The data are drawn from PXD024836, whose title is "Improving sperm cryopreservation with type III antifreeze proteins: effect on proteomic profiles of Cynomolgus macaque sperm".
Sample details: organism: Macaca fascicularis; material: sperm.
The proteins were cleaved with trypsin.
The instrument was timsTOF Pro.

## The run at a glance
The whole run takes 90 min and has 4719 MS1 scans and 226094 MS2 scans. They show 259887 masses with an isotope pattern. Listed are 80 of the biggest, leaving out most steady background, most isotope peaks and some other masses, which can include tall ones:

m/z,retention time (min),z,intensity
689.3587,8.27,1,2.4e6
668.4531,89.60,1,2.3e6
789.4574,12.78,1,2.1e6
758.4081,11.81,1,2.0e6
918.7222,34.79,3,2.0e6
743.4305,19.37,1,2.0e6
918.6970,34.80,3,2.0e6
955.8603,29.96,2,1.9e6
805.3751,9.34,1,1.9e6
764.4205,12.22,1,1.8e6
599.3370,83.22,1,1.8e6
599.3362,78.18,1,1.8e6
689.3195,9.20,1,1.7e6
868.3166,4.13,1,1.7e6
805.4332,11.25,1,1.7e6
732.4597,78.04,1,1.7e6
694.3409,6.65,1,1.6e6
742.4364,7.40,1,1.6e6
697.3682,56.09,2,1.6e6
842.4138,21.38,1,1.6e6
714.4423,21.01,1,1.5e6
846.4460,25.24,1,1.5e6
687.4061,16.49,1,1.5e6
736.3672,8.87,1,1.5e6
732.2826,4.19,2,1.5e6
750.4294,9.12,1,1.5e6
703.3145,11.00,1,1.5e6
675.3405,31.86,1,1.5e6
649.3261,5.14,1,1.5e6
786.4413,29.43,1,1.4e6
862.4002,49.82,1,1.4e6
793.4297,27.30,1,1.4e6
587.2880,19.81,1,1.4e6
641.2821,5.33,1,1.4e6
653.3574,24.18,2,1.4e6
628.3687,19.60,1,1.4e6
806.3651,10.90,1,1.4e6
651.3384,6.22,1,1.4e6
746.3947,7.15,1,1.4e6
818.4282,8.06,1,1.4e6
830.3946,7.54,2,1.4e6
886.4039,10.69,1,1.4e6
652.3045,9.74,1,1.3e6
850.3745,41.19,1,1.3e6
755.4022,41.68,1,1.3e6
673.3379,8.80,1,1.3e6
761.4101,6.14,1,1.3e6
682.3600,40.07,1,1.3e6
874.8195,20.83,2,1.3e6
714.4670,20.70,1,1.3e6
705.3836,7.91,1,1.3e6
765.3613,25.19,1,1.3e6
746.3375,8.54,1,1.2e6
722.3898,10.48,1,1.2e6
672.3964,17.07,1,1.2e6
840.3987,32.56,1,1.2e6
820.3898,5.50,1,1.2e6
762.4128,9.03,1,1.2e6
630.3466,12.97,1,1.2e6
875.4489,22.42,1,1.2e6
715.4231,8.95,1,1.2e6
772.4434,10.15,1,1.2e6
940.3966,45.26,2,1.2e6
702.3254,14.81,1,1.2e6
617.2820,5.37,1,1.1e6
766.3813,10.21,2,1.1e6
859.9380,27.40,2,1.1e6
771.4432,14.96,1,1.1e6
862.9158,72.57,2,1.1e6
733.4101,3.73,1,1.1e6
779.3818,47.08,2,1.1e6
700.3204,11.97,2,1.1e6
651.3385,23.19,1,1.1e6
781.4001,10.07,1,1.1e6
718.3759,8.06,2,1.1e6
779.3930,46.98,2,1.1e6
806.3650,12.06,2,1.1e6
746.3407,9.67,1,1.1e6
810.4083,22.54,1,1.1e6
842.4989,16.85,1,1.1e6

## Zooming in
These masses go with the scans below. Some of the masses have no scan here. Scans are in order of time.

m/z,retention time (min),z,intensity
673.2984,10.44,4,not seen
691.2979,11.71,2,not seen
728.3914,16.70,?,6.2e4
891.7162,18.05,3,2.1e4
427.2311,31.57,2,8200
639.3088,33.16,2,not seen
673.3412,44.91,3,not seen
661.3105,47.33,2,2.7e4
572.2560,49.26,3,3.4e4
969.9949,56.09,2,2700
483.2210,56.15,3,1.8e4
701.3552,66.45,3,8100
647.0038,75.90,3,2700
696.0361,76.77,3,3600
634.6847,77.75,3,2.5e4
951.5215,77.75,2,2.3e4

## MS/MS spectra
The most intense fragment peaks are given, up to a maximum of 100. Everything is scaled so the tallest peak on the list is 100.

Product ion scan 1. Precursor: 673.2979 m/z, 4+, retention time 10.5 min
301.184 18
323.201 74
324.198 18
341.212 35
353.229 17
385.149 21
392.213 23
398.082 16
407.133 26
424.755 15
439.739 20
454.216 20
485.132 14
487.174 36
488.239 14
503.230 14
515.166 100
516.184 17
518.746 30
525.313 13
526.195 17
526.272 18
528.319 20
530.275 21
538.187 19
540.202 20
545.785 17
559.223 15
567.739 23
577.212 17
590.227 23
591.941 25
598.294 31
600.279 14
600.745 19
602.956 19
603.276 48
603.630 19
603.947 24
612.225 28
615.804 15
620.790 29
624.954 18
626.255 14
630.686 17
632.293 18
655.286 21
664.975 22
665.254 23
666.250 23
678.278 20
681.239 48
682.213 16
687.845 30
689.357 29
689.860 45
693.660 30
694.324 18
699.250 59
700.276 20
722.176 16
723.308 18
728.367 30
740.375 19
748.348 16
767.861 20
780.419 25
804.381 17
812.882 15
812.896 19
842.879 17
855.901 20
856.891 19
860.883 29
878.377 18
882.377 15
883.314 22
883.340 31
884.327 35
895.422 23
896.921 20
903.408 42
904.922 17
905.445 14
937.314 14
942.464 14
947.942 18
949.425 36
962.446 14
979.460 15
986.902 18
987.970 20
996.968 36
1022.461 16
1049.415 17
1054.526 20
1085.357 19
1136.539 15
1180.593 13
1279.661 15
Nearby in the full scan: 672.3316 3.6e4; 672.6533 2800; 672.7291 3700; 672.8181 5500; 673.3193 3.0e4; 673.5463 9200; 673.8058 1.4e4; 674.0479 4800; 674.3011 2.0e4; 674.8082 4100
First choice: C(cam)PPC(cam)PSPSPSSC(cam)PPKPC(cam)AKPC(cam)PPK (prob. 90%)
Annotated peaks:
ion	m/z
b_4	515.166
b_6	699.250
b_6-H2O	681.239
y_16+++	603.276
a_4	487.174
y_3	341.212
b_8	883.340
y_5	598.294
y_19+++	693.660
b_5	612.225
y_7-NH3	780.419
y_16-H2O++	895.422
y_15++	855.901
y_18-NH3++	987.970
y_9	1054.526
y_17+++	632.293
y_3-NH3	324.198
y_17++	947.942
b_10-H2O	1049.415
y_11	1279.661
internal-PC(cam)PSPS	626.255

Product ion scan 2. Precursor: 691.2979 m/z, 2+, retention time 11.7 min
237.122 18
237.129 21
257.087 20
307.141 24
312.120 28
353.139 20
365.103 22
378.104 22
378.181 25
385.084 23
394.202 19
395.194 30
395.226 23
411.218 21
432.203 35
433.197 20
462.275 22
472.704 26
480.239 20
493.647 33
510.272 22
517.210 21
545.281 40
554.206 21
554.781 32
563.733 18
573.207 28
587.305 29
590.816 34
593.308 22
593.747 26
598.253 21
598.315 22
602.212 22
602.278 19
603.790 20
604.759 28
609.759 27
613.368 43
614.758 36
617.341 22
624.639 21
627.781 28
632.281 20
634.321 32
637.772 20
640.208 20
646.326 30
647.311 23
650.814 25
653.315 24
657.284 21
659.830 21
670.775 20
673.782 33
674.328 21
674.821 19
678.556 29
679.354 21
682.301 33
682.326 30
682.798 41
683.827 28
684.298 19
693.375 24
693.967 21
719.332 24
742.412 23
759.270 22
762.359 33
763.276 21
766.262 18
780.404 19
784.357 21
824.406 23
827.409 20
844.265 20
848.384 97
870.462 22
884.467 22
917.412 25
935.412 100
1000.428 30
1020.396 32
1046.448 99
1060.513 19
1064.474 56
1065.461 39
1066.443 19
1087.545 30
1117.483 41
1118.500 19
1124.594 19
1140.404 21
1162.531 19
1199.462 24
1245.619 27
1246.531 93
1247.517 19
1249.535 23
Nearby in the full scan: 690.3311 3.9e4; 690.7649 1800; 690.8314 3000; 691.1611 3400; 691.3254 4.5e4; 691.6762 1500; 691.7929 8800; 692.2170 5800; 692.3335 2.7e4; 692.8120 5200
First choice: YTAE(-h2o)SSDTLC(cam)PR (prob. 70%) or YT(-h2o)AESSDTLC(cam)PR (prob. 10%)
Too few site-determining ions to place the modification firmly.
Annotated peaks (best match):
ion	m/z
y_8	935.412
y_9	1046.448
y_7	848.384
p-H2O++ isotope	682.798
y_10	1117.483
y_4	545.281
p-H2O++	682.301
y_5	646.326
y_8-H2O	917.412
a_2	237.122

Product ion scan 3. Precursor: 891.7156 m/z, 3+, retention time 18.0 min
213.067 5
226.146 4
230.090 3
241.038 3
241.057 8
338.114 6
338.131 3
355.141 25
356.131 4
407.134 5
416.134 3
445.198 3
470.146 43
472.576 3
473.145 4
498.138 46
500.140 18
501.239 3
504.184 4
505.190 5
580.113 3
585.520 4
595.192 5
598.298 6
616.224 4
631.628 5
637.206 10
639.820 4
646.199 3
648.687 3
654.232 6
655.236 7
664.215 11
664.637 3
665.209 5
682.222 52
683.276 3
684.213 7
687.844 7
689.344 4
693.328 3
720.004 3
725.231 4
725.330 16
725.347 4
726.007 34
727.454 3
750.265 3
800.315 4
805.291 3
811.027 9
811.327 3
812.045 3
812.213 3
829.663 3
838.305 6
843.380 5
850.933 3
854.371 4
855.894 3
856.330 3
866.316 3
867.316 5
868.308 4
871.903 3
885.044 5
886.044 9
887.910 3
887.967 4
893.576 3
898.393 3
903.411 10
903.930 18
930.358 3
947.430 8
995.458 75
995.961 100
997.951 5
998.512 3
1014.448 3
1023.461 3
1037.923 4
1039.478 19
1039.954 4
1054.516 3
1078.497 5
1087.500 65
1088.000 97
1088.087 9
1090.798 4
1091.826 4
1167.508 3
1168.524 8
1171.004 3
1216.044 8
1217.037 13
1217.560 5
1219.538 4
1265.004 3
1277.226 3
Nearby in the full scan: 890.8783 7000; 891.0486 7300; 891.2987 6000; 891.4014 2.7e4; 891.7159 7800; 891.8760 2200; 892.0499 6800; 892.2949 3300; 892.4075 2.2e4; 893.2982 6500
First choice: C(pyrocam)PPC(cam)PSPSPSSC(cam)PPKPC(cam)AKPC(cam)PPK (prob. 40%)
Annotated peaks:
ion	m/z
b_6	682.222
b_4	498.138
a_4	470.146
y_22++	1217.037
b_6-H2O	664.215
p-NH3+++	886.044
y_21++	1168.524
b_2	241.057
b_3	338.114
y_5	598.298
a_6	654.232
b_5	595.192
a_2	213.067
b_8	866.316
y_15++	855.894
y_4	501.239
b_17-NH3++	930.358
y_9	1054.516

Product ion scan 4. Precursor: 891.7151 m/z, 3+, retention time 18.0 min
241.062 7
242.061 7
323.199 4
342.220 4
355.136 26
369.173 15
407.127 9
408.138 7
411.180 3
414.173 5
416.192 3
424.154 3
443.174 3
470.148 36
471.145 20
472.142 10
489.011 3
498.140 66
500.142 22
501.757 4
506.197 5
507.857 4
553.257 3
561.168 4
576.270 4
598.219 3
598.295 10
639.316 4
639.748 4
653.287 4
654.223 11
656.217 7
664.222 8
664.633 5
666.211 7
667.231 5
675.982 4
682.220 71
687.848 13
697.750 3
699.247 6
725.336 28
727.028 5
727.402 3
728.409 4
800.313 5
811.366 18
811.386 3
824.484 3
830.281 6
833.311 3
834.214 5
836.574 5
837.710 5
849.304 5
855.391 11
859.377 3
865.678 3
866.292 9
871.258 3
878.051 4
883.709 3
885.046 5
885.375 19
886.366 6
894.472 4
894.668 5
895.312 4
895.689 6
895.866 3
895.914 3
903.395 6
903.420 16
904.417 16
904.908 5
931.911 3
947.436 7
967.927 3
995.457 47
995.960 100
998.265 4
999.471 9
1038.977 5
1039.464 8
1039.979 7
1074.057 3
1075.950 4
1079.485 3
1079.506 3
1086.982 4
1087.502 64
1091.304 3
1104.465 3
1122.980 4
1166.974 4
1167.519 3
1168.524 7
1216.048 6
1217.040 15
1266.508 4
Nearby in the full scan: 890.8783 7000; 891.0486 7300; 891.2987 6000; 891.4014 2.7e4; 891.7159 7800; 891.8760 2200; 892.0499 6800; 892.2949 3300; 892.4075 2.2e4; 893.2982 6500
First choice: unidentified

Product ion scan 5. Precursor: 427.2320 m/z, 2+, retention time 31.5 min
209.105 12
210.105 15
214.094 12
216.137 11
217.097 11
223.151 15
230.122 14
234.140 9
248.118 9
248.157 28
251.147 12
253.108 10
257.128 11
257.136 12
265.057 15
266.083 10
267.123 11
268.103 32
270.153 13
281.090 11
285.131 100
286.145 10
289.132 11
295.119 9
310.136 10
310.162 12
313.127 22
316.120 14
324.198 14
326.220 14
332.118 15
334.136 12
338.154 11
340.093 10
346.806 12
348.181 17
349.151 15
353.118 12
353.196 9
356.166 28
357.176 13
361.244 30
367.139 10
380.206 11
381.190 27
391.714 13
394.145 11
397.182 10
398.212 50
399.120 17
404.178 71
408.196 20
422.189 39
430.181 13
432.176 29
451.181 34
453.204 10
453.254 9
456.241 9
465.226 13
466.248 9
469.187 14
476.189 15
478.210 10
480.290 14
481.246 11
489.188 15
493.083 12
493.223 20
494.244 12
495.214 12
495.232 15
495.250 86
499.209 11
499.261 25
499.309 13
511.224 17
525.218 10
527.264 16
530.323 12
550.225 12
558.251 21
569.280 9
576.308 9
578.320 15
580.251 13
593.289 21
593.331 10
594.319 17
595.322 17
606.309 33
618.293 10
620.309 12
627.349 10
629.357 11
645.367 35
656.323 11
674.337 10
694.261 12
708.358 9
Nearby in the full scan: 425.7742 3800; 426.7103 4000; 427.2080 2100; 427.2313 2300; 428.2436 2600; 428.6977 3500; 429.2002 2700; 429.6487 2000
First choice: AHFHLTK (prob. 35%)
Annotated peaks:
ion	m/z
y_5	645.367
b_5	606.309
y_3	361.244
b_3	356.166
y_2	248.157
b_4	493.223
y_4-H2O	480.290
y_6++	391.714
b_2	209.105
b_3-H2O	338.154
y_5-H2O	627.349

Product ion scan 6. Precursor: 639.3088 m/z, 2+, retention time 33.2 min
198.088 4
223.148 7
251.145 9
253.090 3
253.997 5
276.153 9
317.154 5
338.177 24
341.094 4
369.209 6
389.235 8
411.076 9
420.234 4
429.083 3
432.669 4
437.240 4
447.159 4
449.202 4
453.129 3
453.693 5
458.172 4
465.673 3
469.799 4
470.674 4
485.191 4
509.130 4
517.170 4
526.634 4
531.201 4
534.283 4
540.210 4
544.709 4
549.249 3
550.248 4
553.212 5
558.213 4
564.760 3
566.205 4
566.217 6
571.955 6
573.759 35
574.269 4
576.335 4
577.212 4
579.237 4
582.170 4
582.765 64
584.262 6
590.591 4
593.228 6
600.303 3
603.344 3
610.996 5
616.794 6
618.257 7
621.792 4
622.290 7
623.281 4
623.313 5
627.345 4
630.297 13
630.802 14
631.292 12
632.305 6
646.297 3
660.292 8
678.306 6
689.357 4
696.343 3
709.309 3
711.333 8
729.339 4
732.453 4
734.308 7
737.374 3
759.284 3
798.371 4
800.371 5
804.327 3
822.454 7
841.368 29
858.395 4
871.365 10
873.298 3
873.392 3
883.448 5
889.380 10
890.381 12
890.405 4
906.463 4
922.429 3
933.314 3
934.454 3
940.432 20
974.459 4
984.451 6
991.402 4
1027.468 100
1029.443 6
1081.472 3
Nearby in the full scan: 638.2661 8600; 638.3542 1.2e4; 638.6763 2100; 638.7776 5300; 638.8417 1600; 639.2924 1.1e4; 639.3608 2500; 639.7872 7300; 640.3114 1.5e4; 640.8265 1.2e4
First choice: LHSVYEC(cam)IEK (prob. 99%)
Annotated peaks:
ion	m/z
y_8	1027.468
y_9++	582.765
y_9-H2O++	573.759
y_6	841.368
b_3	338.177
y_7	940.432
p-H2O++ isotope	630.802
p-H2O++	630.297
b_7-H2O	871.365
b_7	889.380
y_2	276.153
b_2	251.145
b_6-H2O	711.333
y_3	389.235
y_5-H2O	660.292
b_8-H2O	984.451
y_5	678.306
b_4	437.240
b_5	600.303
y_7-H2O	922.429

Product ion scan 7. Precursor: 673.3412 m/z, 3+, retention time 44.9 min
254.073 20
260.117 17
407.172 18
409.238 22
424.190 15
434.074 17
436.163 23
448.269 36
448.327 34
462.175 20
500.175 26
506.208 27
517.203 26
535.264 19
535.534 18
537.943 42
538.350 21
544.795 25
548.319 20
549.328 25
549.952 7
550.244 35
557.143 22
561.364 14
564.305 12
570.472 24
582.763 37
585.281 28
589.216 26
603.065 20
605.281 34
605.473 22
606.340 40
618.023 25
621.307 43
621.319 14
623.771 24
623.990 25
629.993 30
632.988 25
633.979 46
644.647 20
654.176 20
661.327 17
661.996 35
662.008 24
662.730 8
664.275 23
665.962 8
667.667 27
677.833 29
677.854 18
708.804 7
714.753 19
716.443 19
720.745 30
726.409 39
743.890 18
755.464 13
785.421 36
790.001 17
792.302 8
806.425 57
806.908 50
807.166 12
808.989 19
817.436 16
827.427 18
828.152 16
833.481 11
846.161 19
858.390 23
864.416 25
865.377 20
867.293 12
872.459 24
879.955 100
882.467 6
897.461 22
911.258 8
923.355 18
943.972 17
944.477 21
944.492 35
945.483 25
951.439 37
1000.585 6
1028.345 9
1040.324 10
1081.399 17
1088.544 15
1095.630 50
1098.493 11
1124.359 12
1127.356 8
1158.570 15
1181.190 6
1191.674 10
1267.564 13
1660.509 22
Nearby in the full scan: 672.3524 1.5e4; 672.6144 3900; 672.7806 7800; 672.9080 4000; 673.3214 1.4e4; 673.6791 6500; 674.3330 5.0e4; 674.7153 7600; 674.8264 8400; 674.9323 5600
First choice: MQFC(cam)QLDPSRPPLTISK (prob. 90%)
Annotated peaks:
ion	m/z
y_15++	879.955
y_14++	806.425
y_10	1095.630
y_13++	726.409
y_4	448.269
p-NH3+++	667.667
b_10-NH3++	623.771
y_16++ isotope	944.477
y_10++	548.319
b_7	923.355
b_3	407.172
y_16++	943.972
y_5	561.364
y_7	755.464

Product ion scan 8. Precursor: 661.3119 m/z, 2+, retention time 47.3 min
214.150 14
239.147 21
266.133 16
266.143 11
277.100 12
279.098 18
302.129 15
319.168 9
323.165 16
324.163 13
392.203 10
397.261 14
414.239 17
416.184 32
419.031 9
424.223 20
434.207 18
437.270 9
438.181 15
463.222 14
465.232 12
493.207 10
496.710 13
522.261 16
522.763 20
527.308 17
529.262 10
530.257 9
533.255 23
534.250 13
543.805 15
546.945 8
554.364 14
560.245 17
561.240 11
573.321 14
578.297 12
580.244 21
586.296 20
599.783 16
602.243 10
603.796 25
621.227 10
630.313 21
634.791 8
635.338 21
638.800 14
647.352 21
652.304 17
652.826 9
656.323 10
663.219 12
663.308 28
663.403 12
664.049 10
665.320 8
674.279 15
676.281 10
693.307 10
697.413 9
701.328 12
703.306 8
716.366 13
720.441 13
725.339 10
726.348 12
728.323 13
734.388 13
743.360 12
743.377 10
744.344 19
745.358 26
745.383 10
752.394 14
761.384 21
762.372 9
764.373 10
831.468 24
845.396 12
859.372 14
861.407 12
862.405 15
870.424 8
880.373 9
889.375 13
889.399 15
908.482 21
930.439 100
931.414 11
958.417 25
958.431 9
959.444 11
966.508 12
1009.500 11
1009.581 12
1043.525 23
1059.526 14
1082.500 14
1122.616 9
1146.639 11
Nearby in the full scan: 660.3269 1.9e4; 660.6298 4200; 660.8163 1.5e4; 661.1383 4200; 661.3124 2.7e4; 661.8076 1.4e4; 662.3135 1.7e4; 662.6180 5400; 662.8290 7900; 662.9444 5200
First choice: unknown

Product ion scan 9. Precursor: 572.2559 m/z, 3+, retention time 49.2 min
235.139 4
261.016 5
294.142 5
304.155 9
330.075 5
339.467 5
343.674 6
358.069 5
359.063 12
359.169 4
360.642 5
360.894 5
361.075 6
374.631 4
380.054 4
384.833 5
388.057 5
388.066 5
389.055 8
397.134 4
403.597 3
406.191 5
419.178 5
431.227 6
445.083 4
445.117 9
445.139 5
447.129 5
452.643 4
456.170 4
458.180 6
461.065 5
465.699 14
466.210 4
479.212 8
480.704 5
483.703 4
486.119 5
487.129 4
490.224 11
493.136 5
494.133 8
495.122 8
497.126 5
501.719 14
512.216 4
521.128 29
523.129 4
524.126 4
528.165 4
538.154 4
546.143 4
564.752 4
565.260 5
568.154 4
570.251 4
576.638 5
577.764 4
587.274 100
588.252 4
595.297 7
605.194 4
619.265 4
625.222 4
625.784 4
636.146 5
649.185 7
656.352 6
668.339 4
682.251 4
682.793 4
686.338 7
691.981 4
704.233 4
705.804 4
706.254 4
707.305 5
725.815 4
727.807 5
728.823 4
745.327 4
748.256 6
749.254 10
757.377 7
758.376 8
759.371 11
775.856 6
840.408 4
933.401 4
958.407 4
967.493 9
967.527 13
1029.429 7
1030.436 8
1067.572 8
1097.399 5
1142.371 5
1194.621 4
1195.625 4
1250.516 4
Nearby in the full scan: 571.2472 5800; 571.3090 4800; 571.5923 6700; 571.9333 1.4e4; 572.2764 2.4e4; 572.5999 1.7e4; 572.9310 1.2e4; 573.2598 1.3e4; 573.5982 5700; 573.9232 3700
First choice: unknown

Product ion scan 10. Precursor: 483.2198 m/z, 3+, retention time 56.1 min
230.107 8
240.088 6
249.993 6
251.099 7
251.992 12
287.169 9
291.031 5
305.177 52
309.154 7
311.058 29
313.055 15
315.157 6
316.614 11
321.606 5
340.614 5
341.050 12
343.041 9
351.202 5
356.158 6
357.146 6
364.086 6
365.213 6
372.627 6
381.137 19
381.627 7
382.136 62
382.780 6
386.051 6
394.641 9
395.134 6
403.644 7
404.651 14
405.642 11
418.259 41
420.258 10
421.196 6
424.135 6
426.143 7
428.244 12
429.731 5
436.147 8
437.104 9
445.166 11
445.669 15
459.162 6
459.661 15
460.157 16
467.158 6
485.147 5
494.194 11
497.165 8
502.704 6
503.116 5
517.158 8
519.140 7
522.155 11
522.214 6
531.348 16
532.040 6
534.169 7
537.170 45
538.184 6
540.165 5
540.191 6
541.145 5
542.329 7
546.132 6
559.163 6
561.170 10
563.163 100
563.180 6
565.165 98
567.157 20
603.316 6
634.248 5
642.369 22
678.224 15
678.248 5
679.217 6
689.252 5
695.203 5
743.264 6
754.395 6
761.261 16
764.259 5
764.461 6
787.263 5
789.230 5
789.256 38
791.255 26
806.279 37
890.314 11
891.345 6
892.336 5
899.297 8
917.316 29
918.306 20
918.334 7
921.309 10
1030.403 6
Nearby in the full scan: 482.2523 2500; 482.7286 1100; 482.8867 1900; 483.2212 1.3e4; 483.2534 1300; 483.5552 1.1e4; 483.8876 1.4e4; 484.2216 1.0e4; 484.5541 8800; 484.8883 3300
First choice: (ac)-MEEAEEQLLEGK (prob. 60%)
Annotated peaks:
ion	m/z
b_6	761.261
y_4-H2O	428.244
y_5-NH3	542.329
b_6-H2O	743.264

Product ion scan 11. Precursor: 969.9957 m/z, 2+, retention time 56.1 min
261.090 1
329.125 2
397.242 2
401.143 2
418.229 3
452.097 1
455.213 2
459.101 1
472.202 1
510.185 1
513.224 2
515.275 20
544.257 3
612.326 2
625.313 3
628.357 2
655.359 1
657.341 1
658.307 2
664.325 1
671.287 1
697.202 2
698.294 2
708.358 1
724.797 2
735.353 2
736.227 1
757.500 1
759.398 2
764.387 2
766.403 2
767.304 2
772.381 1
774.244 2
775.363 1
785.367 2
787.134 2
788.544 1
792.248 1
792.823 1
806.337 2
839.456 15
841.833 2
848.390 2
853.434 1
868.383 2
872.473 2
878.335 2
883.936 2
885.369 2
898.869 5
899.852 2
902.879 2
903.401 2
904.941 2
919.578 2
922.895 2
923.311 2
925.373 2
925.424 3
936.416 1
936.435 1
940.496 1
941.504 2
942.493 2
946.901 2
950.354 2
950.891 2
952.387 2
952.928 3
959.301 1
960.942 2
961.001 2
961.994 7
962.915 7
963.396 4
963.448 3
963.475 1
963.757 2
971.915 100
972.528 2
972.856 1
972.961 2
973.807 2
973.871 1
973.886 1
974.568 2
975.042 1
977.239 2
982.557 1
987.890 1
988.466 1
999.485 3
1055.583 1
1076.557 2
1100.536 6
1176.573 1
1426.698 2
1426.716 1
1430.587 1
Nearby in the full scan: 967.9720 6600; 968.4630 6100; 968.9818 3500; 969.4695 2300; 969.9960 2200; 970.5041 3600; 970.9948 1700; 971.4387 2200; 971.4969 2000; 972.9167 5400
First choice: unknown

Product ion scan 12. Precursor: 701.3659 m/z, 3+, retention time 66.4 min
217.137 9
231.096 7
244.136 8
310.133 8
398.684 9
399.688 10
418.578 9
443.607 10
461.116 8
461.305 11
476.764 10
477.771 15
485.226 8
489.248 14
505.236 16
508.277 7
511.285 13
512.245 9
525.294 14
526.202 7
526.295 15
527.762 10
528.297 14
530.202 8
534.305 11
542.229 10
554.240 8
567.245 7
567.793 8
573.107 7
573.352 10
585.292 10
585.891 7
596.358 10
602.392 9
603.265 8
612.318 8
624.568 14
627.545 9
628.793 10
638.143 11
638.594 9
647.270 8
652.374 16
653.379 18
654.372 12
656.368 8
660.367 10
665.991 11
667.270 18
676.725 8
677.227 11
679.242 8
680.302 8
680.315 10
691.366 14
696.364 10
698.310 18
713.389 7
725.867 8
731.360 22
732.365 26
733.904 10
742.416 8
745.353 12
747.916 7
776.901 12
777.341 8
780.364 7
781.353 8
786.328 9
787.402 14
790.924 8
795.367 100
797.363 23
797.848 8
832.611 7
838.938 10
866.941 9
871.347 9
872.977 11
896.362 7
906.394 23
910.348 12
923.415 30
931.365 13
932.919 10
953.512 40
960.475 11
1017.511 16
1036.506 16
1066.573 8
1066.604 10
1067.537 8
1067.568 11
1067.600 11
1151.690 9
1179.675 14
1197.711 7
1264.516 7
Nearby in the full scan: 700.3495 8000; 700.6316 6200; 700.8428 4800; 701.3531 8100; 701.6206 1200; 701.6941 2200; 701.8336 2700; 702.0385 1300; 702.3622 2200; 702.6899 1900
First choice: KGPNVVGPFGLLQPFADAM(ox)K (prob. 90%)
Annotated peaks:
ion	m/z
y_7	795.367
b_10	953.512
y_8	923.415
y_8-NH3	906.394
y_6	698.310
b_7	652.374
y_9	1036.506
b_12	1179.675
b_11-NH3++	525.294
b_13++	654.372
b_11 isotope	1067.600
b_11	1066.604
a_12	1151.690
y_6-H2O	680.302
internal-PFGLLQ	656.368
y_13++	725.867

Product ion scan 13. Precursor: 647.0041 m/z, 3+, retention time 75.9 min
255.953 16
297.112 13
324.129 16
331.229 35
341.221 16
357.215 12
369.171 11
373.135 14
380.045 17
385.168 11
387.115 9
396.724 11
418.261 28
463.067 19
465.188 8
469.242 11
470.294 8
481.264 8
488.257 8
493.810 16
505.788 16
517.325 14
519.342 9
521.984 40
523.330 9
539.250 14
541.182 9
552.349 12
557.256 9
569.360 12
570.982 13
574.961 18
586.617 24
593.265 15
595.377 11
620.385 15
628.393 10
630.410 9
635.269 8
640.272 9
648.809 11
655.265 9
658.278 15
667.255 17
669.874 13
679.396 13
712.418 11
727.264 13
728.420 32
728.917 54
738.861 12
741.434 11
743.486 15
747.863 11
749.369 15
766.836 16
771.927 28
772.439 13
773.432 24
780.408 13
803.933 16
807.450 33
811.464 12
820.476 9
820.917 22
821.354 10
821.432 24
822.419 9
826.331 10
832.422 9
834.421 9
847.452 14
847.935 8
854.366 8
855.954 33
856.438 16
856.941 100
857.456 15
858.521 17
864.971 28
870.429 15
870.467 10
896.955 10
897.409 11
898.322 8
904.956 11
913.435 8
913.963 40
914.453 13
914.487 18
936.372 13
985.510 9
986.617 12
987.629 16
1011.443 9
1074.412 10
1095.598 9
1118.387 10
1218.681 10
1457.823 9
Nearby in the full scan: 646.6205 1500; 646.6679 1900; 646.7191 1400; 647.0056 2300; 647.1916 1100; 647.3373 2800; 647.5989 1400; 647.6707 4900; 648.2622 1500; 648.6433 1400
First choice: INASTDS(ph)LAKDLIVSALK (prob. 90%)
Annotated peaks:
ion	m/z
y_14-H3PO4++ isotope	728.917
y_3	331.229
y_16-H3PO4++	807.450
y_14-H3PO4++	728.420
y_15-H3PO4++	771.927
y_4	418.261
y_15++	820.917
y_8	858.521
y_16++	856.438
y_9++	493.810
y_12-H3PO4++	620.385
y_7	743.486
y_5	517.325
y_9	986.617
b_4-NH3	369.171
b_17++	896.955
y_6	630.410
internal-KDLI	470.294

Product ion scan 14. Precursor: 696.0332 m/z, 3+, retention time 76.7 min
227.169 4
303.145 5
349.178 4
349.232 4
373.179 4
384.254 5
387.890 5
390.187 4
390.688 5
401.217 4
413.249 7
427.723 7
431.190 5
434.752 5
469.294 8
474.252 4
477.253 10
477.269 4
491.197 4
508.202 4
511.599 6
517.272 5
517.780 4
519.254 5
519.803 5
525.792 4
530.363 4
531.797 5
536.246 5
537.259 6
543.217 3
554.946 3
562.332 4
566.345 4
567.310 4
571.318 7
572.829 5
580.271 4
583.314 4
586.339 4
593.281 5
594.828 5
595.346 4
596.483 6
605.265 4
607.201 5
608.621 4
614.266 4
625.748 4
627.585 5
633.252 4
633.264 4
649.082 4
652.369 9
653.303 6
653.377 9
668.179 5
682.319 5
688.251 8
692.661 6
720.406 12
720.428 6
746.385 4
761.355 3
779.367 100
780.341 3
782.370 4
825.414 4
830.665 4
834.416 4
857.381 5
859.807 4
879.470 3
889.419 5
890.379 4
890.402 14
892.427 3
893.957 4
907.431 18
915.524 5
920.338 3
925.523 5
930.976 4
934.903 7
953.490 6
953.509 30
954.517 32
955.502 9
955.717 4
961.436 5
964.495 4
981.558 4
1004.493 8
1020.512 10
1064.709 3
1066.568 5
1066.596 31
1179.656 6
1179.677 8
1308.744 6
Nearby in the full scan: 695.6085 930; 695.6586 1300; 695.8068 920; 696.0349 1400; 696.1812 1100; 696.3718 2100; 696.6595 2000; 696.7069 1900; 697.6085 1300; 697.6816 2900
Against scan 12, this peptide measures about 16.00 Da lighter. Recurring here: scan 12's b_7, b_10, b_11 and b_12. Shifted by that mass: that scan's y_6 to 682.319, y_7 to 779.367, y_8 to 907.431, y_9 to 1020.512.
First choice: KGPNVVGPFGLLQPFADAMK (prob. 90%)
Annotated peaks:
ion	m/z
y_7	779.367
b_10 isotope	954.517
b_11	1066.596
b_10	953.509
y_8	907.431
y_8-NH3	890.402
y_9	1020.512
b_7	652.369
b_12	1179.677
y_6	682.319
y_8-H2O	889.419
internal-PFAD	431.190
a_10	925.523
b_10++	477.269
internal-PFADAM	633.264
internal-VGPF	401.217
y_7++	390.187
y_14++	746.385
y_17-NH3++	893.957
y_10++	567.310
b_6	595.346
y_7-H2O	761.355
b_9-NH3	879.470

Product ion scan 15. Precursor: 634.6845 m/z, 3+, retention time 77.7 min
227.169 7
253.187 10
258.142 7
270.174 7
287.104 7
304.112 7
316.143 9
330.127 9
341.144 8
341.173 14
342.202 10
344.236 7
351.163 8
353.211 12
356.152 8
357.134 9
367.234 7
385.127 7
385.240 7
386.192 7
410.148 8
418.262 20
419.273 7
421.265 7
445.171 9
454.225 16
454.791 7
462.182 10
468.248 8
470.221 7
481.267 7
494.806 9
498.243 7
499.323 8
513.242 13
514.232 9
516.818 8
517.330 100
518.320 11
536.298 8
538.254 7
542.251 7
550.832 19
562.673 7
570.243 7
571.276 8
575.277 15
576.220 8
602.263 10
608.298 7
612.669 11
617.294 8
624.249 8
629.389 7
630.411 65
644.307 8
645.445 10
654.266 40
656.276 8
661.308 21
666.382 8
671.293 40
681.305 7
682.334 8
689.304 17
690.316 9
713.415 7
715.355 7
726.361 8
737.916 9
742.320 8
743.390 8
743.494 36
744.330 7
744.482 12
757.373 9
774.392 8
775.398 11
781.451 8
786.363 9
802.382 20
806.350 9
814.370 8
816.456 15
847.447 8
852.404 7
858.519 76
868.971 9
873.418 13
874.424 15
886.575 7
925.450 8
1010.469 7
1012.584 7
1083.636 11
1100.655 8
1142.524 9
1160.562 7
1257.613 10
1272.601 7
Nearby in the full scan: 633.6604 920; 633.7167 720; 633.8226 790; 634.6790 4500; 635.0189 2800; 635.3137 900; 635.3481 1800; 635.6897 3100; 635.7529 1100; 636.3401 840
First choice: INASTDSLAK(carb)DLIVSALK (prob. 40%)
Annotated peaks:
ion	m/z
y_5	517.330
y_8	858.519
y_6	630.411
b_7-H2O	671.293
y_7	743.494
a_7	661.308
y_4	418.262
b_8	802.382
y_10++	550.832
b_7	689.304
b_9	873.418
y_10-NH3	1083.636
b_11-NH3	1142.524
b_11-H2O++	571.276
y_10	1100.655
y_5-H2O	499.323
a_8	774.392
internal-VSA	258.142
b_5-NH3	470.221
internal-STD	304.112
y_9-NH3	1012.584

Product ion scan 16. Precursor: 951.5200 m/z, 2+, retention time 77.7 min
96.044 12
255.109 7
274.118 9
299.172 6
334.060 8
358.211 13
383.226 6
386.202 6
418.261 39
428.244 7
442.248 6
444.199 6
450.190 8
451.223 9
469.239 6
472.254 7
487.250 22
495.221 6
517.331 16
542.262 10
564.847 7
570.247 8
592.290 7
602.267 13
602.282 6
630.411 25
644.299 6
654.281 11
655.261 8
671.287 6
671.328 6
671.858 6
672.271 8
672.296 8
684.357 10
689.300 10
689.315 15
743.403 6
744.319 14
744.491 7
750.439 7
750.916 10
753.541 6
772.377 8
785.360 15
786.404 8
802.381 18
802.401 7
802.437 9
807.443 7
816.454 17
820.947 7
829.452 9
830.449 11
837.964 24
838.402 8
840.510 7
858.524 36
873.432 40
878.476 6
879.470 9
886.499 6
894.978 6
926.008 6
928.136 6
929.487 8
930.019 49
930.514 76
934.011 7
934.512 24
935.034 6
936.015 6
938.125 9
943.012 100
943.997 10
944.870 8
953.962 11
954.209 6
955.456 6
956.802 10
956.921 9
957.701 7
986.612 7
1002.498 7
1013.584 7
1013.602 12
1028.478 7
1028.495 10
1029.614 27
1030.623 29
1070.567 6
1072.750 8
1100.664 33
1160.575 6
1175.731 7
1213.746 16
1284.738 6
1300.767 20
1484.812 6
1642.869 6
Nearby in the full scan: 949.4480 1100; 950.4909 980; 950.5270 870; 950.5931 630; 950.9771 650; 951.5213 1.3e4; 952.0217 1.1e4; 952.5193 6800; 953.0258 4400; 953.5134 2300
Relative to scan 13, the neutral mass is about 36.97 Da lighter. The peaks in common include scan 13's y_4, y_5, y_6 and y_8. Moved by the same mass, divided by the ion's charge: that scan's b_17++ to 878.476, y_15++ to 802.437, y_16++ to 837.964.
First choice: INASTDSLAK(carb)DLIVSALK (prob. 85%)
Annotated peaks:
ion	m/z
p-NH3++	943.012
b_9	873.432
y_4	418.261
y_8	858.524
y_10	1100.664
y_9 isotope	1030.623
y_9	1029.614
y_6	630.411
y_16++	837.964
b_5	487.250
y_12	1300.767
y_5	517.331
y_11	1213.746
b_7	689.315
b_8-NH3	785.360
b_13-H2O++	684.357
y_16-NH3++	829.452
y_15++	802.437
b_7-NH3	672.271
b_15++	786.404
b_8	802.401
y_8-H2O	840.510
b_17++	878.476
b_14	1484.812
b_4	386.202
b_6	602.282
b_7-H2O	671.287
y_17++	894.978
b_5-H2O	469.239
b_3	299.172
b_16	1642.869

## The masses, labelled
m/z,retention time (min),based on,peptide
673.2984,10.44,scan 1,C(cam)PPC(cam)PSPSPSSC(cam)PPKPC(cam)AKPC(cam)PPK
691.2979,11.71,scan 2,YTAE(-h2o)SSDTLC(cam)PR (site uncertain)
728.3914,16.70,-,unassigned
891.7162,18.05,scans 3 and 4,C(pyrocam)PPC(cam)PSPSPSSC(cam)PPKPC(cam)AKPC(cam)PPK (only a guess)
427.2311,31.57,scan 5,AHFHLTK (only a guess)
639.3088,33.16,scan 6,LHSVYEC(cam)IEK
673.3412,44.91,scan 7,MQFC(cam)QLDPSRPPLTISK
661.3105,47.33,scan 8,unassigned
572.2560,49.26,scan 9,unassigned
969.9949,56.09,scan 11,unassigned
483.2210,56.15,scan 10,(ac)-MEEAEEQLLEGK (uncertain)
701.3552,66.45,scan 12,KGPNVVGPFGLLQPFADAM(ox)K
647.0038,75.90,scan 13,INASTDS(ph)LAKDLIVSALK
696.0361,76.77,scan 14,KGPNVVGPFGLLQPFADAMK
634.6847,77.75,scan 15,INASTDSLAK(carb)DLIVSALK (only a guess)
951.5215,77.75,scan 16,INASTDSLAK(carb)DLIVSALK